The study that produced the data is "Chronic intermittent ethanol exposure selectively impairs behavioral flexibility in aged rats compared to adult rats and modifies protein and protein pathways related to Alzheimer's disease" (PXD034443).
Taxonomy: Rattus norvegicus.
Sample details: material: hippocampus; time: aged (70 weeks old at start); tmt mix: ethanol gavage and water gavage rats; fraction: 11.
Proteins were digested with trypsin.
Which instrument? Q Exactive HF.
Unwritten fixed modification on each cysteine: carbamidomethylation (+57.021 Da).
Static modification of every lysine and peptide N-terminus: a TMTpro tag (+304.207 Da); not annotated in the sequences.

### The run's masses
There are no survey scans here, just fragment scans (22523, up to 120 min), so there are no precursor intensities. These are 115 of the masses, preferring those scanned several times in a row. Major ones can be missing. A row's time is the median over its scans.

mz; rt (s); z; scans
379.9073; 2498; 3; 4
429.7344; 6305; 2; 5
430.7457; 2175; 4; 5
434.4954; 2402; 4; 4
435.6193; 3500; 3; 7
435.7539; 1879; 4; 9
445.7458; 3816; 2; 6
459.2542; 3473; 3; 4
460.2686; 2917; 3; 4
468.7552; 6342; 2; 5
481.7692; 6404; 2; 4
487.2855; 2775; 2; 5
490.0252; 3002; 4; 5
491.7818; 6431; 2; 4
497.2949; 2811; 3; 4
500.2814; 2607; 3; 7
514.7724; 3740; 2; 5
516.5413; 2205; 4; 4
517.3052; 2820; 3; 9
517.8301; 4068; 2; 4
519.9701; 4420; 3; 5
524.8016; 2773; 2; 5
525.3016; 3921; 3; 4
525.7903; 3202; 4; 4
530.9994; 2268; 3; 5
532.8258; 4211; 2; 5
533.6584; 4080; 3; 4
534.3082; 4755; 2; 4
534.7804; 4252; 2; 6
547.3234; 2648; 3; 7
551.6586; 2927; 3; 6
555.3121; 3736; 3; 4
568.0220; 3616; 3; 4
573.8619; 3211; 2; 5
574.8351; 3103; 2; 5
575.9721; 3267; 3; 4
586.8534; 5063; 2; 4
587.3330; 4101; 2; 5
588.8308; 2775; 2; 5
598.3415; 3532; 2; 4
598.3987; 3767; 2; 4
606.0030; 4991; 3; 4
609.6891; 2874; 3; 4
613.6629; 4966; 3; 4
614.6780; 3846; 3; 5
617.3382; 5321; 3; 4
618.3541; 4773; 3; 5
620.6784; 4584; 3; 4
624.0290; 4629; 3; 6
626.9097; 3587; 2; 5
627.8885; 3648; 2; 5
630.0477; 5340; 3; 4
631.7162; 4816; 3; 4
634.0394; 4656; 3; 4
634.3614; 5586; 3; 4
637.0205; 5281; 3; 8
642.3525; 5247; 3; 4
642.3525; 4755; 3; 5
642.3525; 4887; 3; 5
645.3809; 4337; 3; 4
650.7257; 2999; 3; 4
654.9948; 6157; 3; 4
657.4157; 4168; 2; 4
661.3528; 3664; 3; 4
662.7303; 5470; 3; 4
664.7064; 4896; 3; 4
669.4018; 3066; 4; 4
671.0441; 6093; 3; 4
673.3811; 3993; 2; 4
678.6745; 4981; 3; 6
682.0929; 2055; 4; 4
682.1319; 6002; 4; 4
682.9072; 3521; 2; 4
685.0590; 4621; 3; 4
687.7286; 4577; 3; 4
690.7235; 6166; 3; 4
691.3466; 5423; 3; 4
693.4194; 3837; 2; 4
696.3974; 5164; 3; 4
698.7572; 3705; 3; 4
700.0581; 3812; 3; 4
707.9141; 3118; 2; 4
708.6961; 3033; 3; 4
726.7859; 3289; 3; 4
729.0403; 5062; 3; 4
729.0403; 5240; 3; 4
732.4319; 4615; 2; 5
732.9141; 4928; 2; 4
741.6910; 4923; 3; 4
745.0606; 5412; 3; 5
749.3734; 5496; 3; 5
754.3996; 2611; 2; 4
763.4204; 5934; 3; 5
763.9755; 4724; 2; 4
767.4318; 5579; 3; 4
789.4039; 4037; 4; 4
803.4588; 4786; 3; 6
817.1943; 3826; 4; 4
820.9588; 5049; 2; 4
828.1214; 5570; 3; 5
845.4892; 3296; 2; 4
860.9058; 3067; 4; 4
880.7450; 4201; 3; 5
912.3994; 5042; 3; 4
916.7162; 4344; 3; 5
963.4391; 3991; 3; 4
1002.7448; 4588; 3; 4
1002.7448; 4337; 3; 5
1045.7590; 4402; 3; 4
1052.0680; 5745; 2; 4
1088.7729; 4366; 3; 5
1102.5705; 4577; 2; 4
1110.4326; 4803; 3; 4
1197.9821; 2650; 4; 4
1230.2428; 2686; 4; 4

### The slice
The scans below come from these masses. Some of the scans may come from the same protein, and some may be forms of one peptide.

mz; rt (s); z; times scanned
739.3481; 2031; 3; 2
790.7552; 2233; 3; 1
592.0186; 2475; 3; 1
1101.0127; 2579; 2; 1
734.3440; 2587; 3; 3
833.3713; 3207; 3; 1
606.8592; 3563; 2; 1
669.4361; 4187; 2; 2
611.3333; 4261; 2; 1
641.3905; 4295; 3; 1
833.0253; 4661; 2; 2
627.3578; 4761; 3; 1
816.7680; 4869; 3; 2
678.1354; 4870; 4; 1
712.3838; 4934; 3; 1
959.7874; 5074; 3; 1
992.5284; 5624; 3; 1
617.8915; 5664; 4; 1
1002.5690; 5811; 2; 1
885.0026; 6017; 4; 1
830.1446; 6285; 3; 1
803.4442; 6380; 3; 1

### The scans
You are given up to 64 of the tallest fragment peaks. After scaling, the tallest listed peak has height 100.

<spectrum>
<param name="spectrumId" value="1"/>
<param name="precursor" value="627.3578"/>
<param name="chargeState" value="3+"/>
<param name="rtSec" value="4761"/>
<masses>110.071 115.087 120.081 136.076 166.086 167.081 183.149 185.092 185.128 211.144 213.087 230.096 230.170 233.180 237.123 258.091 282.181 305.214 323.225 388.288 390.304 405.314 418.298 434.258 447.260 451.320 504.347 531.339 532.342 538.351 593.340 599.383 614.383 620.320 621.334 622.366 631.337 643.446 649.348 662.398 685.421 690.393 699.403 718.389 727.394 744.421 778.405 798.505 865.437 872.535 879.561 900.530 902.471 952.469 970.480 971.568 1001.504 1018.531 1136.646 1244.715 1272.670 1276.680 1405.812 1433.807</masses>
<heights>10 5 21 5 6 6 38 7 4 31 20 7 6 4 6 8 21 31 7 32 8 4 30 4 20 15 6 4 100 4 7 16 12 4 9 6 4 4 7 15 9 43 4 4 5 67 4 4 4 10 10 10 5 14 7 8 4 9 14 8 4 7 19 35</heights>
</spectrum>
Rank 1: LNPDPCKPLAF, 99%
Assigned peaks:
  120.081 imm F
  166.086 y1
  237.123 y2
  282.181 int. PLA
  305.214 cleaved tag
  390.304 a1
  418.298 b1
  447.260 y4
  504.347 a2
  532.342 b2
  643.446 int. KPL
  690.393 int. PCK
  727.394 b4-NH3
  744.421 b4
  879.561 y5
  900.530 int. PCKPL
  902.471 int. PDPCK
  971.568 int. PCKPLA
  1001.504 b6
  1136.646 y7
  1405.812 a7
  1433.807 b7

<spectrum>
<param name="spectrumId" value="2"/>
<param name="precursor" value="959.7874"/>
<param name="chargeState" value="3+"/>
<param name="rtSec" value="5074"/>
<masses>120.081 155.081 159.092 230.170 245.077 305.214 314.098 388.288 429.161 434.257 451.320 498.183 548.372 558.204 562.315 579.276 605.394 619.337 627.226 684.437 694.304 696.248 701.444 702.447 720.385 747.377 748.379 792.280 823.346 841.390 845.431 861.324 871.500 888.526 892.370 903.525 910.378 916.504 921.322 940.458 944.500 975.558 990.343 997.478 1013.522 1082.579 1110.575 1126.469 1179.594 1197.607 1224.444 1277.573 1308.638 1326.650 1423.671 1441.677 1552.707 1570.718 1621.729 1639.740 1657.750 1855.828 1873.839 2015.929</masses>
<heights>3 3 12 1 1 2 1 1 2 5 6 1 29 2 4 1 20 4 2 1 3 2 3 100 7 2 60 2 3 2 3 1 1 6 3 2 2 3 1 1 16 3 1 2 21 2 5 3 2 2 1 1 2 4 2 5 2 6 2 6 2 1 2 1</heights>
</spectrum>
Rank 1: EQGEPVS(ph)PSEDESFSWPGPK, 95%
Assigned peaks:
  120.081 imm F
  155.081 int. PG
  159.092 imm W
  245.077 int. ED
  305.214 cleaved tag
  429.161 int. PSED
  434.257 b1
  451.320 y1
  548.372 y2
  558.204 int. PSEDE
  562.315 b2
  605.394 y3
  619.337 b3
  684.437 y4-H2O
  702.447 y4
  720.385 a4
  748.379 b4
  845.431 b5
  871.500 y5-NH3
  888.526 y5
  916.504 a6
  944.500 b6
  975.558 y6
  1013.522 b7-H3PO4
  1110.575 b8-H3PO4
  1197.607 b9-H3PO4
  1277.573 b9-H2O
  1326.650 b10-H3PO4
  1441.677 b11-H3PO4
  1570.718 b12-H3PO4
  1657.750 b13-H3PO4

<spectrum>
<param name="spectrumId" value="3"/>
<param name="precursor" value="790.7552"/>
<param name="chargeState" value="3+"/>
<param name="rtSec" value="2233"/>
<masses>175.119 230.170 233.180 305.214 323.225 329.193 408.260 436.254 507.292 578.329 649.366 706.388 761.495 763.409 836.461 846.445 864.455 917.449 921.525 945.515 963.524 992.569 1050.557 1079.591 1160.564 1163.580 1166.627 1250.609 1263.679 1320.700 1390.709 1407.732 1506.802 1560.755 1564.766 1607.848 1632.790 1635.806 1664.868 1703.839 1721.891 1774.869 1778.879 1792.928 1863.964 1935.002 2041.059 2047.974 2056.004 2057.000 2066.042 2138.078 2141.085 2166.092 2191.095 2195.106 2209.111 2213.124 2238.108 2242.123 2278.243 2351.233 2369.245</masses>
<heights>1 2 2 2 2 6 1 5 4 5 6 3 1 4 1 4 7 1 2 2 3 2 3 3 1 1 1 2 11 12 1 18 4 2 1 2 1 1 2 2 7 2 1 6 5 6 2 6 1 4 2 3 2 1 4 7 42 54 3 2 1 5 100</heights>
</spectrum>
Rank 1: MAAAGGTVSGPSSACKPGR, 99%
Assigned peaks:
  175.119 y1
  305.214 cleaved tag
  329.193 y3
  408.260 a1
  436.254 b1
  507.292 b2
  578.329 b3
  649.366 b4
  706.388 b5
  761.495 y4
  763.409 b6
  836.461 a7
  846.445 b7-H2O
  864.455 b7
  921.525 y5
  945.515 b8-H2O
  963.524 b8
  992.569 y6
  1050.557 b9
  1079.591 y7
  1166.627 y8
  1263.679 y9
  1320.700 y10
  1390.709 y11-NH3
  1407.732 y11
  1506.802 y12
  1607.848 y13
  1664.868 y14
  1721.891 y15
  1792.928 y16
  1863.964 y17
  1935.002 y18

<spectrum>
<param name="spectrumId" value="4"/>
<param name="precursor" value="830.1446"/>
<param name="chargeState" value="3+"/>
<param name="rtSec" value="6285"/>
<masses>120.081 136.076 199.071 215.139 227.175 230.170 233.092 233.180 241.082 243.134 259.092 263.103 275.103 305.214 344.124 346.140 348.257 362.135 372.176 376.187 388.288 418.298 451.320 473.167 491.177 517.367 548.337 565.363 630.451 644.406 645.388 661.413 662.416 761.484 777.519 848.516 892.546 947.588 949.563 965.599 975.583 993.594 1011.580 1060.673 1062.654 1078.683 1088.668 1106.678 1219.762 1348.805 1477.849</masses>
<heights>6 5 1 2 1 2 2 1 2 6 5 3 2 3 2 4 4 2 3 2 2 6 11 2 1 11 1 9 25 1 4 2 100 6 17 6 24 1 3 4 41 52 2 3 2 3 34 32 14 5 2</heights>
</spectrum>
Rank 1: IVLFDTLLEEYSVPNK, 99%
Assigned peaks:
  120.081 imm F
  136.076 imm Y
  215.139 int. TL
  227.175 int. LL
  241.082 int. EE-H2O
  243.134 int. LE
  259.092 int. EE
  263.103 int. FD
  305.214 cleaved tag
  372.176 int. LEE
  376.187 int. LFD
  418.298 b1
  451.320 y1
  517.367 b2
  548.337 y2-NH3
  565.363 y2
  630.451 b3
  644.406 y3-H2O
  645.388 y3-NH3
  662.416 y3
  761.484 y4
  777.519 b4
  848.516 y5
  892.546 b5
  965.599 a6
  975.583 b6-H2O
  993.594 b6
  1011.580 y6
  1078.683 a7
  1088.668 b7-H2O
  1106.678 b7
  1219.762 b8
  1348.805 b9
  1477.849 b10

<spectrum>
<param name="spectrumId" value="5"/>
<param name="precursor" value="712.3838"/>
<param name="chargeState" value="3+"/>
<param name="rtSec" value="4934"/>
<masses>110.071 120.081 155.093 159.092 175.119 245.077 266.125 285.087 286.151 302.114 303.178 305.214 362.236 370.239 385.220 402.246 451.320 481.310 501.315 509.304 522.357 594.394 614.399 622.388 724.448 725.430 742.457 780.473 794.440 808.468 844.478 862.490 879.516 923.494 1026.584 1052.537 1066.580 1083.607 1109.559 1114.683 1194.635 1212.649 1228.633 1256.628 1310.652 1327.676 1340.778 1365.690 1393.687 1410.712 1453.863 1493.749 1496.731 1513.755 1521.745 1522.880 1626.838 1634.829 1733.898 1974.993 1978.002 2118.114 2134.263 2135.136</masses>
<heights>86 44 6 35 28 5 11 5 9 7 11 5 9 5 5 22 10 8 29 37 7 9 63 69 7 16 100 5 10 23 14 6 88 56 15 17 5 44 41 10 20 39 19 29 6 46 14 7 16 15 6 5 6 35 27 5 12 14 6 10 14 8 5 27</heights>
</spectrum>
Rank 1: GFLWDEGFHQLVVQR, 99%
Assigned peaks:
  110.071 imm H
  120.081 imm F
  159.092 imm W
  175.119 y1
  245.077 int. DE
  266.125 int. HQ
  286.151 y2-NH3
  302.114 int. WD
  303.178 y2
  305.214 cleaved tag
  362.236 b1
  385.220 y3-NH3
  402.246 y3
  481.310 a2
  501.315 y4
  509.304 b2
  594.394 a3
  614.399 y5
  622.388 b3
  725.430 y6-NH3
  742.457 y6
  780.473 a4
  808.468 b4
  862.490 y7-NH3
  879.516 y7
  923.494 b5
  1026.584 y8
  1052.537 b6
  1066.580 y9-NH3
  1083.607 y9
  1109.559 b7
  1194.635 y10-H2O
  1212.649 y10
  1228.633 a8
  1256.628 b8
  1310.652 y11-NH3
  1327.676 y11
  1365.690 a9
  1393.687 b9
  1493.749 a10
  1496.731 y12-NH3
  1513.755 y12
  1521.745 b10
  1626.838 y13
  1634.829 b11
  1733.898 b12
  2135.136 p

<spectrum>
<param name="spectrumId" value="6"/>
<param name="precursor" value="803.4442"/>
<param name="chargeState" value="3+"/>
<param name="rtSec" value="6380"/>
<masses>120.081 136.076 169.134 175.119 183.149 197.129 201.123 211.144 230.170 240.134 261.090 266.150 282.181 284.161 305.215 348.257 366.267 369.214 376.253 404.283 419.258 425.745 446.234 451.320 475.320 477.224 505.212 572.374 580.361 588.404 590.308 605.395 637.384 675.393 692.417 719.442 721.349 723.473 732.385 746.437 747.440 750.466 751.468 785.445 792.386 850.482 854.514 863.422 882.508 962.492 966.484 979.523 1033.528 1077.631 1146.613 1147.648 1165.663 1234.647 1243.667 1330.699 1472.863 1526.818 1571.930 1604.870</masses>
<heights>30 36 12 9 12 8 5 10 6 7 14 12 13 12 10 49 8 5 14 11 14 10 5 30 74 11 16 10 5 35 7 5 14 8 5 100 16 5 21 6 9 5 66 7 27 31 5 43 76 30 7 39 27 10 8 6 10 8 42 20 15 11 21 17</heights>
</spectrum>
Rank 1: VAIYMPVSPLAVAAMLACAR, 99%
Assigned peaks:
  136.076 imm Y
  169.134 int. PV-CO
  175.119 y1
  183.149 int. PL-CO
  197.129 int. PV
  211.144 int. PL
  266.150 int. PVS-H2O
  282.181 int. PLA
  284.161 int. PVS
  305.215 cleaved tag
  369.214 int. SPLA
  404.283 b1
  475.320 b2
  477.224 y4
  588.404 b3
  590.308 y5
  721.349 y6
  723.473 a4
  751.468 b4
  792.386 y7
  854.514 a5
  863.422 y8
  882.508 b5
  962.492 y9
  1033.528 y10
  1146.613 y11
  1147.648 b8-H2O
  1165.663 b8
  1243.667 y12
  1330.699 y13
  1526.818 y15

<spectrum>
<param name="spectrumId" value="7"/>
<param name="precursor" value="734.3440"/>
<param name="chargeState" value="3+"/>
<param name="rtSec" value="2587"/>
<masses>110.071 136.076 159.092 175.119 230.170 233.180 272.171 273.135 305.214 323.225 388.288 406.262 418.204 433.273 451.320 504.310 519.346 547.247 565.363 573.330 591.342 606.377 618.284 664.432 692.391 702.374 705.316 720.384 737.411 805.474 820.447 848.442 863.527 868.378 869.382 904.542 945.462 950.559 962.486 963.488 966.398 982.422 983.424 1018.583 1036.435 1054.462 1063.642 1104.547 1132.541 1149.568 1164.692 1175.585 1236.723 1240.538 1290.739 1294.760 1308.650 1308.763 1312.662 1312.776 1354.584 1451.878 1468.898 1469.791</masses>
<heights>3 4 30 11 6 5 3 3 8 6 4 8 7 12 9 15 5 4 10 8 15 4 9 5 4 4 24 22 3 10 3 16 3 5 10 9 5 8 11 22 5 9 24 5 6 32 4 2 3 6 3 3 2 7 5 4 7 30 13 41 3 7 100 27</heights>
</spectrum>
Rank 1: QASEQNWANYSAEQN(deam)R, 90%; alternatively QASEQNWANYSAEQ(deam)NR, 10%
The doubt is over which residue is modified.
Assigned peaks for the leading candidate:
  136.076 imm Y
  159.092 imm W
  175.119 y1
  305.214 cleaved tag
  418.204 y3
  433.273 b1
  504.310 b2
  547.247 y4
  573.330 b3-H2O
  591.342 b3
  618.284 y5
  692.391 a4
  702.374 b4-H2O
  705.316 y6
  720.384 b4
  820.447 a5
  848.442 b5
  868.378 y7
  945.462 b6-NH3
  962.486 b6
  982.422 y8
  1036.435 y9-NH3

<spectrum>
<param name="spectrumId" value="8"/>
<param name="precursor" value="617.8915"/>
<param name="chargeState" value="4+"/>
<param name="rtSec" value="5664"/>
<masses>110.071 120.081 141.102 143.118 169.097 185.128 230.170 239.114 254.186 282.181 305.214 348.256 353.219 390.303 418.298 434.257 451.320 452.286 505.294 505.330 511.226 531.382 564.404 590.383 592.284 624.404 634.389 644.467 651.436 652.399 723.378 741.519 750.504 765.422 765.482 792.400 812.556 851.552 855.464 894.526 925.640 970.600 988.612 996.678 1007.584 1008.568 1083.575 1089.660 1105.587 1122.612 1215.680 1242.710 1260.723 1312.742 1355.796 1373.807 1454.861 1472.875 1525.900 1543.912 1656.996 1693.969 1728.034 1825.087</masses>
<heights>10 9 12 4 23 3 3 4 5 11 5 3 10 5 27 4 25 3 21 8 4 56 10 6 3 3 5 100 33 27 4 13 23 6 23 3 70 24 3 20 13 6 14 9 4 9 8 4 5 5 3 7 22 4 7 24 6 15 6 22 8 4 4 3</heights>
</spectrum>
Rank 1: LLIPAIAVLGNTHTVSIK, 99%
Assigned peaks:
  110.071 imm H
  141.102 int. PA-CO
  169.097 int. PA
  185.128 int. AI
  239.114 int. TH
  282.181 int. IPA
  305.214 cleaved tag
  353.219 int. PAIA
  390.303 a1
  418.298 b1
  451.320 y1
  452.286 int. PAIAV
  531.382 b2
  564.404 y2
  644.467 b3
  651.436 y3
  741.519 b4
  750.504 y4
  812.556 b5
  851.552 y5
  925.640 b6
  970.600 y6-H2O
  988.612 y6
  996.678 b7
  1089.660 y7
  1242.710 y9-H2O
  1260.723 y9
  1355.796 y10-H2O
  1373.807 y10
  1454.861 y11-H2O
  1472.875 y11
  1525.900 y12-H2O
  1543.912 y12
  1656.996 y13
  1728.034 y14
  1825.087 y15

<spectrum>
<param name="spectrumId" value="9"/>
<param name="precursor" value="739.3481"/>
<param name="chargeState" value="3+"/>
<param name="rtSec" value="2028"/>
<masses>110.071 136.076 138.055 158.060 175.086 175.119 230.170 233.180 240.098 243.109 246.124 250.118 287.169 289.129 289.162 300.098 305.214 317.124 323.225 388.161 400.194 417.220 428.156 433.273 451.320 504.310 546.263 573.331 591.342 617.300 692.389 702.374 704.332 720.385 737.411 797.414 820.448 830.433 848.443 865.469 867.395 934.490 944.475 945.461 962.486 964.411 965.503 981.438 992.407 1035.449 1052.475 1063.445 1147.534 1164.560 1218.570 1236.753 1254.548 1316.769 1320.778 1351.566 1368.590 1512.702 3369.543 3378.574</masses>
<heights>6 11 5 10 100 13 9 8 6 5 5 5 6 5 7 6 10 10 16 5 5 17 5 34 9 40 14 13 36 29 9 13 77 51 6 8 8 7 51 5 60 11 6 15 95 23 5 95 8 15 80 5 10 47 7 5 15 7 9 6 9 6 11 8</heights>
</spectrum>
Relative to scan 7, the neutral mass is about 15.01 Da heavier. The peaks in common include that scan's b1, b2, b3, b4, b5, b6 and y1.
Rank 1: QASEQNW(ox)ANYSAEQNR, 90%
Assigned peaks:
  136.076 imm Y
  175.119 y1
  243.109 int. QN
  289.129 int. NW(ox)-CO
  289.162 y2
  305.214 cleaved tag
  317.124 int. NW(ox)
  388.161 int. NW(ox)A
  400.194 y3-NH3
  417.220 y3
  433.273 b1
  504.310 b2
  546.263 y4
  573.331 b3-H2O
  591.342 b3
  617.300 y5
  692.389 a4
  702.374 b4-H2O
  704.332 y6
  720.385 b4
  820.448 a5
  830.433 b5-H2O
  848.443 b5
  867.395 y7
  934.490 a6
  944.475 b6-H2O
  945.461 b6-NH3
  962.486 b6
  964.411 y8-NH3
  981.438 y8
  1035.449 y9-NH3
  1052.475 y9
  1147.534 b7-NH3
  1164.560 b7
  1218.570 b8-NH3
  1254.548 y10
  1351.566 y11-NH3
  1368.590 y11
  1512.702 b10

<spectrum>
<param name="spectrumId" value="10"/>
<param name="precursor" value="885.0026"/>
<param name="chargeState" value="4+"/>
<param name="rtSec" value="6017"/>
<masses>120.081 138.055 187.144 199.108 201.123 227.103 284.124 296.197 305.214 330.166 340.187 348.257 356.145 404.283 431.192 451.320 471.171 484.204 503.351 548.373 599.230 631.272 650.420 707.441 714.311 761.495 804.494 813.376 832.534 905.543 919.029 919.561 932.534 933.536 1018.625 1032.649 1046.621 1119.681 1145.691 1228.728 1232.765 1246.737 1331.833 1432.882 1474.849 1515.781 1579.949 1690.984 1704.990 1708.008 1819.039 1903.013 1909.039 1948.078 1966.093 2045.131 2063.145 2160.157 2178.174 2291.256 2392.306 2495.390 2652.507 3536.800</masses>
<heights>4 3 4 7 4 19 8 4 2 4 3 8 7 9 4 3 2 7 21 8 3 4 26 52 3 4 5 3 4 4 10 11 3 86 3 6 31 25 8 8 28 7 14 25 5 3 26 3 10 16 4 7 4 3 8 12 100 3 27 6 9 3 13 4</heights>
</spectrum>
Rank 1: VVFGPELVTLDPEEQFTVLSLSAGRPK, 99%
Assigned peaks:
  120.081 imm F
  199.108 int. PE-CO
  201.123 int. VT
  227.103 int. PE
  284.124 int. GPE
  305.214 cleaved tag
  330.166 int. TLD
  340.187 int. PEL
  356.145 int. PEE
  404.283 b1
  431.192 int. FGPE
  451.320 y1
  471.171 int. DPEE
  484.204 int. PEEQ
  503.351 b2
  548.373 y2
  631.272 int. PEEQF
  650.420 b3
  707.441 b4
  761.495 y4
  804.494 b5
  832.534 y5
  905.543 a6
  919.029 y14++
  919.561 y6
  933.536 b6
  1018.625 a7
  1032.649 y7
  1046.621 b7
  1119.681 y8
  1145.691 b8
  1228.728 b9-H2O
  1232.765 y9
  1246.737 b9
  1331.833 y10
  1432.882 y11
  1474.849 b11
  1579.949 y12
  1690.984 y13-NH3
  1708.008 y13
  1819.039 y14-H2O
  1948.078 y15-H2O
  1966.093 y15
  2045.131 y16-H2O
  2063.145 y16
  2160.157 y17-H2O
  2178.174 y17
  2291.256 y18
  2392.306 y19

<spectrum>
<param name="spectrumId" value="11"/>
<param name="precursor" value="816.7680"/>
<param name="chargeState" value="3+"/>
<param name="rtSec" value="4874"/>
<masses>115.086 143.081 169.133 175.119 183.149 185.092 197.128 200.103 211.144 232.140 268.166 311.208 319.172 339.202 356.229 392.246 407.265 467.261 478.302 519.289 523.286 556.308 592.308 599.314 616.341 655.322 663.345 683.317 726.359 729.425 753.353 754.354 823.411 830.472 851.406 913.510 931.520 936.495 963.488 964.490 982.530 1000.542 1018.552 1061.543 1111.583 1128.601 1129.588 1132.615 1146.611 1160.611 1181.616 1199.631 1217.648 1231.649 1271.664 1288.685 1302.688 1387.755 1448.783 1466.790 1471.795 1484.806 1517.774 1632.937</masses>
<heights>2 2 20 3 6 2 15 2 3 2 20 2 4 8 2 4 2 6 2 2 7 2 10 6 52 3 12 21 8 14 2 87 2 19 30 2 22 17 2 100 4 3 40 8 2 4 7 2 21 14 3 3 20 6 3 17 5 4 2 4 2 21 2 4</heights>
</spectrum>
Rank 1: SMCAPLPVAAQSTTLPSLSGR, 99%
Assigned peaks:
  115.086 int. AA-CO
  143.081 int. AA
  169.133 int. PV-CO
  175.119 y1
  183.149 int. PL-CO
  185.092 int. PS
  197.128 int. PV
  200.103 int. AQ
  211.144 int. PL
  232.140 y2
  268.166 int. PVA
  319.172 y3
  339.202 int. PVAA
  392.246 b1
  407.265 int. PLPV
  467.261 int. PVAAQ
  478.302 int. PLPVA
  519.289 y5
  523.286 b2
  599.314 y6-NH3
  616.341 y6
  655.322 a3
  683.317 b3
  726.359 a4
  729.425 y7
  754.354 b4
  823.411 a5
  830.472 y8
  851.406 b5
  913.510 y9-H2O
  931.520 y9
  936.495 a6
  964.490 b6
  1000.542 y10-H2O
  1018.552 y10
  1061.543 b7
  1128.601 y11-H2O
  1129.588 y11-NH3
  1132.615 a8
  1146.611 y11
  1160.611 b8
  1199.631 y12-H2O
  1217.648 y12
  1231.649 b9
  1271.664 y13-NH3
  1288.685 y13
  1302.688 b10
  1387.755 y14
  1466.790 y15-H2O
  1484.806 y15
  1517.774 b12

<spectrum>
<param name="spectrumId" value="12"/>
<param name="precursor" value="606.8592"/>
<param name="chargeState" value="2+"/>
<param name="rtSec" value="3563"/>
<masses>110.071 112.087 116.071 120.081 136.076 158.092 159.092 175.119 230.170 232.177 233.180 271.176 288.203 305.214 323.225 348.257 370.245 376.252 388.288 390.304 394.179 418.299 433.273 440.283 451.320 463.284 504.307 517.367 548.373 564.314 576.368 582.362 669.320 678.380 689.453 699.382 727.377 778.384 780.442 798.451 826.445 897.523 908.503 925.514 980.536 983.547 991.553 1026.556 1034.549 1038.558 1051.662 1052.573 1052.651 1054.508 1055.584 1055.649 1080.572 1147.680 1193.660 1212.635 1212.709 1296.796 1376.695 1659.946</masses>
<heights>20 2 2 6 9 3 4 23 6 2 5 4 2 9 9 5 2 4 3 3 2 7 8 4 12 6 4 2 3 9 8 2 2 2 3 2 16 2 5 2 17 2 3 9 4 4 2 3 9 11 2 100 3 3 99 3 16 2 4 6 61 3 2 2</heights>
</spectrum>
Rank 1: QMYVVLR, 99%
Assigned peaks:
  112.087 imm R-NH3
  136.076 imm Y
  158.092 y1-NH3
  175.119 y1
  271.176 y2-NH3
  288.203 y2
  305.214 cleaved tag
  370.245 y3-NH3
  433.273 b1
  564.314 b2
  699.382 a3
  727.377 b3
  780.442 y6
  798.451 a4
  826.445 b4
  897.523 a5
  925.514 b5
  1212.709 p

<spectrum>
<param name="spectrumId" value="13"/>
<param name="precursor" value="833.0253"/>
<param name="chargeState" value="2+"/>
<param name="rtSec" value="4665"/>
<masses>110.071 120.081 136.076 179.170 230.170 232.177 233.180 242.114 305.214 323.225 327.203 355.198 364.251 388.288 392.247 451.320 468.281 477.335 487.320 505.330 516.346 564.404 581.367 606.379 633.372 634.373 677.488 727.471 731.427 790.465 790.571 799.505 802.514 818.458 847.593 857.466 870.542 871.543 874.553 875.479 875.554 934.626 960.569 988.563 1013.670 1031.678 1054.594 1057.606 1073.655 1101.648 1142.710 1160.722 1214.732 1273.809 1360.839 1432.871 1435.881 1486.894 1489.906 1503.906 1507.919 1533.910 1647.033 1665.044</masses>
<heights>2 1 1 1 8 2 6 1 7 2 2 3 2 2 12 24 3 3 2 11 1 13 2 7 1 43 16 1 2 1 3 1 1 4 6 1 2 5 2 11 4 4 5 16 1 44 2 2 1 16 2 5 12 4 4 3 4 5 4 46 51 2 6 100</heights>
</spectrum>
Rank 1: SLEPSGILLK, 99%
Assigned peaks:
  242.114 int. PSG
  305.214 cleaved tag
  355.198 int. PSGI
  364.251 a1
  392.247 b1
  451.320 y1
  468.281 int. PSGIL
  477.335 a2
  487.320 b2-H2O
  505.330 b2
  516.346 y7++
  564.404 y2
  581.367 int. PSGILL
  606.379 a3
  634.373 b3
  677.488 y3
  731.427 b4
  790.465 a5
  790.571 y4
  818.458 b5
  847.593 y5
  857.466 b6-H2O
  875.479 b6
  934.626 y6
  960.569 a7
  988.563 b7
  1013.670 y7-H2O
  1031.678 y7
  1073.655 a8
  1101.648 b8
  1142.710 y8-H2O
  1160.722 y8
  1214.732 b9
  1273.809 y9
  1665.044 p

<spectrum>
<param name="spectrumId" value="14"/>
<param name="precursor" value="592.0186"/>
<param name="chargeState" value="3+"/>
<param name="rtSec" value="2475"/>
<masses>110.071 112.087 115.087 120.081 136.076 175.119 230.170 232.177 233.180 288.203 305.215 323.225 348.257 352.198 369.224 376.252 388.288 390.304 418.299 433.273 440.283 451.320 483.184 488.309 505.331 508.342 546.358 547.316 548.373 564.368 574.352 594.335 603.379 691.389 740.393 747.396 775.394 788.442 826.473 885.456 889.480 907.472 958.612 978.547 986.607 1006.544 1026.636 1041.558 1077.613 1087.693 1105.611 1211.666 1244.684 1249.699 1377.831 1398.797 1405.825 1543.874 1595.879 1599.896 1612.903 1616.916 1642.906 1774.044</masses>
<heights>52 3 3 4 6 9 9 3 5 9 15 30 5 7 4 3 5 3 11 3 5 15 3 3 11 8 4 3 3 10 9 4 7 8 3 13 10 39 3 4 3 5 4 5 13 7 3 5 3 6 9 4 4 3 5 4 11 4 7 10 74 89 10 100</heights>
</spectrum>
Rank 1: AGLGLGGRPPPQPPR, 99%
Assigned peaks:
  112.087 imm R-NH3
  175.119 y1
  305.215 cleaved tag
  348.257 a1
  352.198 y3-NH3
  369.224 y3
  376.252 b1
  433.273 b2
  546.358 b3
  594.335 y5
  603.379 b4
  691.389 y6
  788.442 y7
  958.612 a8
  986.607 b8
  1041.558 y10-NH3
  1211.666 y12-NH3
  1377.831 a12
  1398.797 y14
  1405.825 b12
  1774.044 p

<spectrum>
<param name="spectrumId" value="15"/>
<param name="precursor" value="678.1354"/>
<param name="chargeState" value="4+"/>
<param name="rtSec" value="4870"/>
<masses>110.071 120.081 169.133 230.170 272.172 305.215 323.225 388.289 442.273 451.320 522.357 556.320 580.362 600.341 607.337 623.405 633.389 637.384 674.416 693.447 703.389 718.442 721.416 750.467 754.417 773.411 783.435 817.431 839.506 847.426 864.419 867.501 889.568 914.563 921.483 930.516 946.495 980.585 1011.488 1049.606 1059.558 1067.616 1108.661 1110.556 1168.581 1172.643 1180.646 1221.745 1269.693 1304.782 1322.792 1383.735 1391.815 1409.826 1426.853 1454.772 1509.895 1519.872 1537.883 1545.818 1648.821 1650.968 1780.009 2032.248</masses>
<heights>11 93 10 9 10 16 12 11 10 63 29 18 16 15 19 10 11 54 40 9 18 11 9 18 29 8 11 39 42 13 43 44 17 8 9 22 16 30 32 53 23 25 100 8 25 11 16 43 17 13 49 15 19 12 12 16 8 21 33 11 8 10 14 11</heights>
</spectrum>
Rank 1: KAANDITSQLEINFGNLPR, 99%
Assigned peaks:
  120.081 imm F
  272.172 y2
  305.215 cleaved tag
  556.320 y5
  703.389 y6
  817.431 y7
  930.516 y8
  1059.558 y9
  1108.661 b5
  1172.643 y10
  1221.745 b6
  1304.782 b7-H2O
  1322.792 b7
  1391.815 b8-H2O
  1409.826 b8
  1509.895 a9
  1519.872 b9-H2O
  1537.883 b9
  1650.968 b10
  1780.009 b11

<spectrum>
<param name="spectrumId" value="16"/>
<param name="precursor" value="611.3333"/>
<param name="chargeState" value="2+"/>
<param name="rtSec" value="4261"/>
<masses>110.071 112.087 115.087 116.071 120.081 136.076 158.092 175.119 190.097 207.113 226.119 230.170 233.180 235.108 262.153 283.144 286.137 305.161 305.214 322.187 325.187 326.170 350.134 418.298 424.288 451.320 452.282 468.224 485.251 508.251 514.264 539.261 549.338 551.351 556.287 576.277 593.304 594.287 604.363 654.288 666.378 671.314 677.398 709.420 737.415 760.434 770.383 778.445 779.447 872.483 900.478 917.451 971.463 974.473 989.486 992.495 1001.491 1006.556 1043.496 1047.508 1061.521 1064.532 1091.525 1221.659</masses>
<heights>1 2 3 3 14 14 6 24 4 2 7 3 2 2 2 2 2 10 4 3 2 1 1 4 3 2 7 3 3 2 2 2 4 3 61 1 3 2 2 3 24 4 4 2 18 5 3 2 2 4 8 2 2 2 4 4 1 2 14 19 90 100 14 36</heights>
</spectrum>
Rank 1: FVDAYFR, 99%
Assigned peaks:
  112.087 imm R-NH3
  120.081 imm F
  136.076 imm Y
  158.092 y1-NH3
  175.119 y1
  305.161 y2-NH3
  305.214 cleaved tag
  322.187 y2
  350.134 int. DAY
  424.288 a1
  452.282 b1
  468.224 y3-NH3
  485.251 y3
  539.261 y4-NH3
  551.351 b2
  556.287 y4
  654.288 y5-NH3
  666.378 b3
  671.314 y5
  709.420 a4
  737.415 b4
  770.383 y6
  872.483 a5
  900.478 b5
  1221.659 p

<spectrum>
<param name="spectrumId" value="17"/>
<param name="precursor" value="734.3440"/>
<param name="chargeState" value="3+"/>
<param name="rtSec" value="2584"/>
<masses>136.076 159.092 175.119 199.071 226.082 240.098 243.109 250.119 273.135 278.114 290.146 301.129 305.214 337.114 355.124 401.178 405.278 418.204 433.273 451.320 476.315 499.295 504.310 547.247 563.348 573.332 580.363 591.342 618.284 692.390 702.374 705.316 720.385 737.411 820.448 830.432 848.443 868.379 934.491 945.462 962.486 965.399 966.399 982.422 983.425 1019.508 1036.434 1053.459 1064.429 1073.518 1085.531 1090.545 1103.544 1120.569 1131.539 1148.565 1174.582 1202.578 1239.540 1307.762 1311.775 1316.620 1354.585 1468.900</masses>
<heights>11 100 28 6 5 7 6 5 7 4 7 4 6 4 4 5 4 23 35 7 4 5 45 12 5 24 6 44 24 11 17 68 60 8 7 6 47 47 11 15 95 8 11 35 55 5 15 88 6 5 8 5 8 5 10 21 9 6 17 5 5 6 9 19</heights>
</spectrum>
The same precursor as scan 7 and at about the same time. The peaks in common include scan 7's b6, y1, y3, y4, y5, y6, y7 and y8.
Rank 1: QASEQNWANYSAEQN(deam)R, 99%
Assigned peaks:
  136.076 imm Y
  159.092 imm W
  175.119 y1
  243.109 int. QN
  250.119 int. NY-CO
  278.114 int. NY
  290.146 y2
  301.129 y5-NH3++
  305.214 cleaved tag
  401.178 y3-NH3
  405.278 a1
  418.204 y3
  433.273 b1
  476.315 a2
  504.310 b2
  547.247 y4
  563.348 a3
  573.332 b3-H2O
  591.342 b3
  618.284 y5
  692.390 a4
  702.374 b4-H2O
  705.316 y6
  720.385 b4
  820.448 a5
  830.432 b5-H2O
  848.443 b5
  868.379 y7
  934.491 a6
  945.462 b6-NH3
  962.486 b6
  965.399 y8-NH3
  982.422 y8
  1036.434 y9-NH3
  1053.459 y9
  1120.569 a7
  1131.539 b7-NH3
  1148.565 b7
  1202.578 b8-NH3
  1239.540 y10
  1316.620 b9-NH3

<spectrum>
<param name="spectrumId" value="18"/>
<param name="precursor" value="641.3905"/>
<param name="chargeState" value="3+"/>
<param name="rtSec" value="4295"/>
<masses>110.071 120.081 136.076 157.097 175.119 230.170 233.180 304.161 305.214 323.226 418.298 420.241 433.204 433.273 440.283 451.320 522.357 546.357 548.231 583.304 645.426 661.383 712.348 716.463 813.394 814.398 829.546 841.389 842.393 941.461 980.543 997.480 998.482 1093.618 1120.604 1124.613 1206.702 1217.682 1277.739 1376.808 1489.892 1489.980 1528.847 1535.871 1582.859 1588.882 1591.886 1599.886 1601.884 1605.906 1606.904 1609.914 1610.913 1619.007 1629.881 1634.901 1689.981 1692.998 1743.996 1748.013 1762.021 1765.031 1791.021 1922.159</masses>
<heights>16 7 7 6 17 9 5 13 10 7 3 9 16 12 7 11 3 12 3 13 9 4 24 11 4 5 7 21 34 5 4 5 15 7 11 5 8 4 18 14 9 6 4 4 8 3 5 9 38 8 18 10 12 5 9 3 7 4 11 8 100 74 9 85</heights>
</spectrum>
Rank 1: QLVALLKDEER, 99%
Assigned peaks:
  175.119 y1
  304.161 y2
  305.214 cleaved tag
  433.204 y3
  433.273 b1
  546.357 b2
  548.231 y4
  645.426 b3
  716.463 b4
  829.546 b5
  1093.618 y6
  1206.702 y7
  1277.739 y8
  1376.808 y9
  1489.892 y10
  1619.007 b9
  1922.159 p

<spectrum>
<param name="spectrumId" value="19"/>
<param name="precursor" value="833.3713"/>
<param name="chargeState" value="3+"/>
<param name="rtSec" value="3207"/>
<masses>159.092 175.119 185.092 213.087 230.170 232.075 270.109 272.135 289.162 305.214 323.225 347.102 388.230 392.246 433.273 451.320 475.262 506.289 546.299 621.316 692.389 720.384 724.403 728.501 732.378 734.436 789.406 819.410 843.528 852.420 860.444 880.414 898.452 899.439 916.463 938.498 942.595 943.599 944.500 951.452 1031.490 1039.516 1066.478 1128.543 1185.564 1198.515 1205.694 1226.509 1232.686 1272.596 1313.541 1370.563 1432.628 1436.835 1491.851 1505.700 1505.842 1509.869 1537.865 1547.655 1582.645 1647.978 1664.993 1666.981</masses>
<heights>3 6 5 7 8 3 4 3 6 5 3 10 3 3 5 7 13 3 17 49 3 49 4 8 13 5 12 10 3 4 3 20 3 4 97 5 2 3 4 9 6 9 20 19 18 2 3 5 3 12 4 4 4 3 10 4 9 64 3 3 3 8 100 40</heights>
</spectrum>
Rank 1: SNDVCADCSGPDPSWASVNR, 99%
Assigned peaks:
  159.092 imm W
  175.119 y1
  185.092 int. PS
  213.087 int. PD
  232.075 int. CA
  270.109 int. GPD
  272.135 y2-NH3
  289.162 y2
  305.214 cleaved tag
  347.102 int. CAD
  388.230 y3
  392.246 b1
  475.262 y4
  506.289 b2
  546.299 y5
  621.316 b3
  692.389 a4
  720.384 b4
  732.378 y6
  819.410 y7
  852.420 a5
  880.414 b5
  898.452 y8-H2O
  899.439 y8-NH3
  916.463 y8
  951.452 b6
  1031.490 y9
  1066.478 b7
  1128.543 y10
  1185.564 y11
  1198.515 a8
  1226.509 b8
  1272.596 y12
  1313.541 b9
  1370.563 b10
  1432.628 y13
  1547.655 y14
  1582.645 b12

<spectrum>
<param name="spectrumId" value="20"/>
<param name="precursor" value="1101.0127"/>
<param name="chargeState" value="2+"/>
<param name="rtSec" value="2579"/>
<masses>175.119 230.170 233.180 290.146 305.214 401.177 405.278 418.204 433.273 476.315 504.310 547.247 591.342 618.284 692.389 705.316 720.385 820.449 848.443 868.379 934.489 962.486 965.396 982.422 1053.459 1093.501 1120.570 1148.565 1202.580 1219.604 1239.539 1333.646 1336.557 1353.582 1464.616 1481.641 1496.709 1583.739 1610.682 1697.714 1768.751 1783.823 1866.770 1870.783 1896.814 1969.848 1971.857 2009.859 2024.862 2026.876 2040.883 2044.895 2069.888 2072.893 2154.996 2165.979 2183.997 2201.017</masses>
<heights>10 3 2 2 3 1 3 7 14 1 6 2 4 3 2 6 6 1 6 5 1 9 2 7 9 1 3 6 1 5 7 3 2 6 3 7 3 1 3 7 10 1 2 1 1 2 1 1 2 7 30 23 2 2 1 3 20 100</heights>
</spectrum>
The same neutral mass as scan 7, at another charge and at about the same time. Recurring here: scan 7's b6, y1, y3, y4, y5, y6, y7 and y8.
Rank 1: QASEQNWANYSAEQN(deam)R, 99%
Assigned peaks:
  175.119 y1
  290.146 y2
  305.214 cleaved tag
  401.177 y3-NH3
  405.278 a1
  418.204 y3
  433.273 b1
  476.315 a2
  504.310 b2
  547.247 y4
  591.342 b3
  618.284 y5
  692.389 a4
  705.316 y6
  720.385 b4
  820.449 a5
  848.443 b5
  868.379 y7
  934.489 a6
  962.486 b6
  965.396 y8-NH3
  982.422 y8
  1053.459 y9
  1120.570 a7
  1148.565 b7
  1202.580 b8-NH3
  1219.604 b8
  1239.539 y10
  1333.646 b9
  1336.557 y11-NH3
  1353.582 y11
  1464.616 y12-NH3
  1481.641 y12
  1496.709 b10
  1583.739 b11
  1610.682 y13
  1697.714 y14
  1768.751 y15
  1783.823 b13
  2201.017 p

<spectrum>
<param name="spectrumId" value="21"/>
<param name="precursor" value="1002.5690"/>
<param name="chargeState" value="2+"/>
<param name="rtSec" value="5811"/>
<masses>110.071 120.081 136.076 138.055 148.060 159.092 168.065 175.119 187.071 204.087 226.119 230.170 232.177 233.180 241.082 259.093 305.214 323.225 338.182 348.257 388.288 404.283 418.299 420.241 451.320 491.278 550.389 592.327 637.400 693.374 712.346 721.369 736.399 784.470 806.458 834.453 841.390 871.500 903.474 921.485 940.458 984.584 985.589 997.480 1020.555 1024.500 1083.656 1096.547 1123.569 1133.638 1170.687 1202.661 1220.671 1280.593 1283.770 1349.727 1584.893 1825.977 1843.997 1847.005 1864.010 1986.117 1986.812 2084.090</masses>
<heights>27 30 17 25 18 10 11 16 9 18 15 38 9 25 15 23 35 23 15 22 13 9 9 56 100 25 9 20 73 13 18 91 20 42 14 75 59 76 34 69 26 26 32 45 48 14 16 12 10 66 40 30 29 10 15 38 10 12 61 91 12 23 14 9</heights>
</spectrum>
Rank 1: DATEISVLSFWK, 99%
Assigned peaks:
  120.081 imm F
  159.092 imm W
  305.214 cleaved tag
  420.241 b1
  451.320 y1
  491.278 b2
  592.327 b3
  637.400 y2
  693.374 a4
  721.369 b4
  784.470 y3
  806.458 a5
  834.453 b5
  871.500 y4
  903.474 b6-H2O
  921.485 b6
  984.584 y5
  985.589 y5 M+1
  1020.555 b7
  1083.656 y6
  1133.638 b8
  1170.687 y7
  1202.661 b9-H2O
  1220.671 b9
  1283.770 y8
  1349.727 b10-H2O
  1584.893 y11

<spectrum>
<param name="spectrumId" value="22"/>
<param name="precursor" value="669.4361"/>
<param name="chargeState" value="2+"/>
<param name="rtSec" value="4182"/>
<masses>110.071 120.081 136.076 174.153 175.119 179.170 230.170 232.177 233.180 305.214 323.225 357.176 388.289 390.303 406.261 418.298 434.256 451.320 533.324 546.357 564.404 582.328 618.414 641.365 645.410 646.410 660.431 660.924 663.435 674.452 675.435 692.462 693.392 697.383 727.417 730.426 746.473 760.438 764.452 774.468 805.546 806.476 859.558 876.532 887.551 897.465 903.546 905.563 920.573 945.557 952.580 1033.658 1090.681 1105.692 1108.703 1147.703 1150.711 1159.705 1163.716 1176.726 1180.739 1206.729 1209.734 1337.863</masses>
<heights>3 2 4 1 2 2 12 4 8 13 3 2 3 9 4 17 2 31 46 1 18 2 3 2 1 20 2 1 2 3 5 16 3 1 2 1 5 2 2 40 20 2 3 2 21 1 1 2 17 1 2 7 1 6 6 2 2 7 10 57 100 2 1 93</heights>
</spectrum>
Rank 1: LLDGALK, 25%; alternatively EVIGAIK, 5%; alternatively EVLGALK, 5%
Assigned peaks for the leading candidate:
  305.214 cleaved tag
  357.176 int. LDGA
  390.303 a1
  418.298 b1
  451.320 y1
  564.404 y2
  618.414 a3
  646.410 b3
  660.431 p-H2O++
  660.924 p-NH3++
  674.452 y4-H2O
  675.435 y4-NH3
  692.462 y4
  746.473 a5
  774.468 b5
  859.558 a6
  887.551 b6
  903.546 y6-NH3
  920.573 y6
  1337.863 p

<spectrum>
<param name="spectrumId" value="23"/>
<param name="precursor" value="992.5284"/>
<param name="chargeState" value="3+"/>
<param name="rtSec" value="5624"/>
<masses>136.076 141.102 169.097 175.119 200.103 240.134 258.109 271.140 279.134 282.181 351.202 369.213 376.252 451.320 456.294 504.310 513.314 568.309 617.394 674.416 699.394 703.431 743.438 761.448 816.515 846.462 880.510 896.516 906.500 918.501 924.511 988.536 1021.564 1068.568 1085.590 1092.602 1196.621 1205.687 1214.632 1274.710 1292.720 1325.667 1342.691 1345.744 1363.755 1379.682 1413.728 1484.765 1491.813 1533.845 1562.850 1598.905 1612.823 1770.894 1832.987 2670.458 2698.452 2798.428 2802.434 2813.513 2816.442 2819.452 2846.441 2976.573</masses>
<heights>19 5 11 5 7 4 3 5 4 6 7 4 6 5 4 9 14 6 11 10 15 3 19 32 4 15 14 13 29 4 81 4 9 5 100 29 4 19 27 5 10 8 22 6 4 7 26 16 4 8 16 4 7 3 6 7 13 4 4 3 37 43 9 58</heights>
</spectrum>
Rank 1: AQLGSYPALSAQAAQEPAAFWGPLAR, 99%
Assigned peaks:
  136.076 imm Y
  141.102 int. PA-CO
  169.097 int. PA
  175.119 y1
  200.103 int. AQ
  240.134 int. PAA
  258.109 int. QE
  271.140 int. AQA
  282.181 int. PAL
  369.213 int. PALS
  376.252 b1
  456.294 y4
  504.310 b2
  513.314 y5
  568.309 int. PALSAQ
  617.394 b3
  674.416 b4
  699.394 y6
  743.438 b5-H2O
  761.448 b5
  846.462 y7
  896.516 a6
  906.500 b6-H2O
  924.511 b6
  988.536 y9
  1021.564 b7
  1068.568 y10-NH3
  1085.590 y10
  1092.602 b8
  1196.621 y11-H2O
  1205.687 b9
  1214.632 y11
  1274.710 b10-H2O
  1292.720 b10
  1325.667 y12-NH3
  1342.691 y12
  1345.744 b11-H2O
  1363.755 b11
  1413.728 y13
  1484.765 y14
  1491.813 b12
  1562.850 b13
  1612.823 y15
  1770.894 y17

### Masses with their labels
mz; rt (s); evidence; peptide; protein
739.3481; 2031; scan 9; QASEQNW(ox)ANYSAEQNR; Gja1
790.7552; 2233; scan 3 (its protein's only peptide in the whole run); MAAAGGTVSGPSSACKPGR; Hectd1 (rests on one peptide)
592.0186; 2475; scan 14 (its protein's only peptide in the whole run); AGLGLGGRPPPQPPR; C5h1orf122 (rests on one peptide)
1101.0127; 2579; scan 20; QASEQNWANYSAEQN(deam)R; Gja1
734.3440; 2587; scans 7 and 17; QASEQNWANYSAEQN(deam)R; Gja1
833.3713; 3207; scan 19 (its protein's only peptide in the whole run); SNDVCADCSGPDPSWASVNR; Git2 (rests on one peptide)
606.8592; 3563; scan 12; QMYVVLR; Arhgap21
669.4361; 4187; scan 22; LLDGALK (only a guess); Clasp2, if the peptide is right
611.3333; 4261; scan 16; FVDAYFR; Acss1
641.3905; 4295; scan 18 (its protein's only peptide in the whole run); QLVALLKDEER; Epn2 (rests on one peptide)
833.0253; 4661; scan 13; SLEPSGILLK; Arhgap21
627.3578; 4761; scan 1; LNPDPCKPLAF; Pgap1
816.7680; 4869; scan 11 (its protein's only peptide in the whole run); SMCAPLPVAAQSTTLPSLSGR; Lrrc7 (rests on one peptide)
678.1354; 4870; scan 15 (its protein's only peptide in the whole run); KAANDITSQLEINFGNLPR; Habp4 (rests on one peptide)
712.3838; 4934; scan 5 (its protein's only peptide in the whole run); GFLWDEGFHQLVVQR; Mogs (rests on one peptide)
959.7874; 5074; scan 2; EQGEPVS(ph)PSEDESFSWPGPK; Arhgap21
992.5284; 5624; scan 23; AQLGSYPALSAQAAQEPAAFWGPLAR; Acss1
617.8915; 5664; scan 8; LLIPAIAVLGNTHTVSIK; Pgap1
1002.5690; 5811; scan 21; DATEISVLSFWK; Arhgap21
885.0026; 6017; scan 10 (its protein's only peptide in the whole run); VVFGPELVTLDPEEQFTVLSLSAGRPK; Mvp (rests on one peptide)
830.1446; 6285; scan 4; IVLFDTLLEEYSVPNK; Zmpste24
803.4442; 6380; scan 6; VAIYMPVSPLAVAAMLACAR; Acss1

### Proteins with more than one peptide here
- Scans 1 and 8: 2 peptides of GPI inositol-deacylase (Pgap1, Q765A7). These scans cover residues 847-875 of its 922 residues.
- Scans 2, 12, 13 and 21: 4 peptides of Rho GTPase-activating protein 21 (Arhgap21, A0A8I6GDA1). These scans cover residues 34-53, 341-350, 991-997 and 1830-1841 of its 1981 residues.
- Scans 6, 16 and 23: 3 peptides of Acetyl-coenzyme A synthetase (Acss1, D3ZZN3). These scans cover residues 46-71, 161-180 and 510-516 of its 682 residues.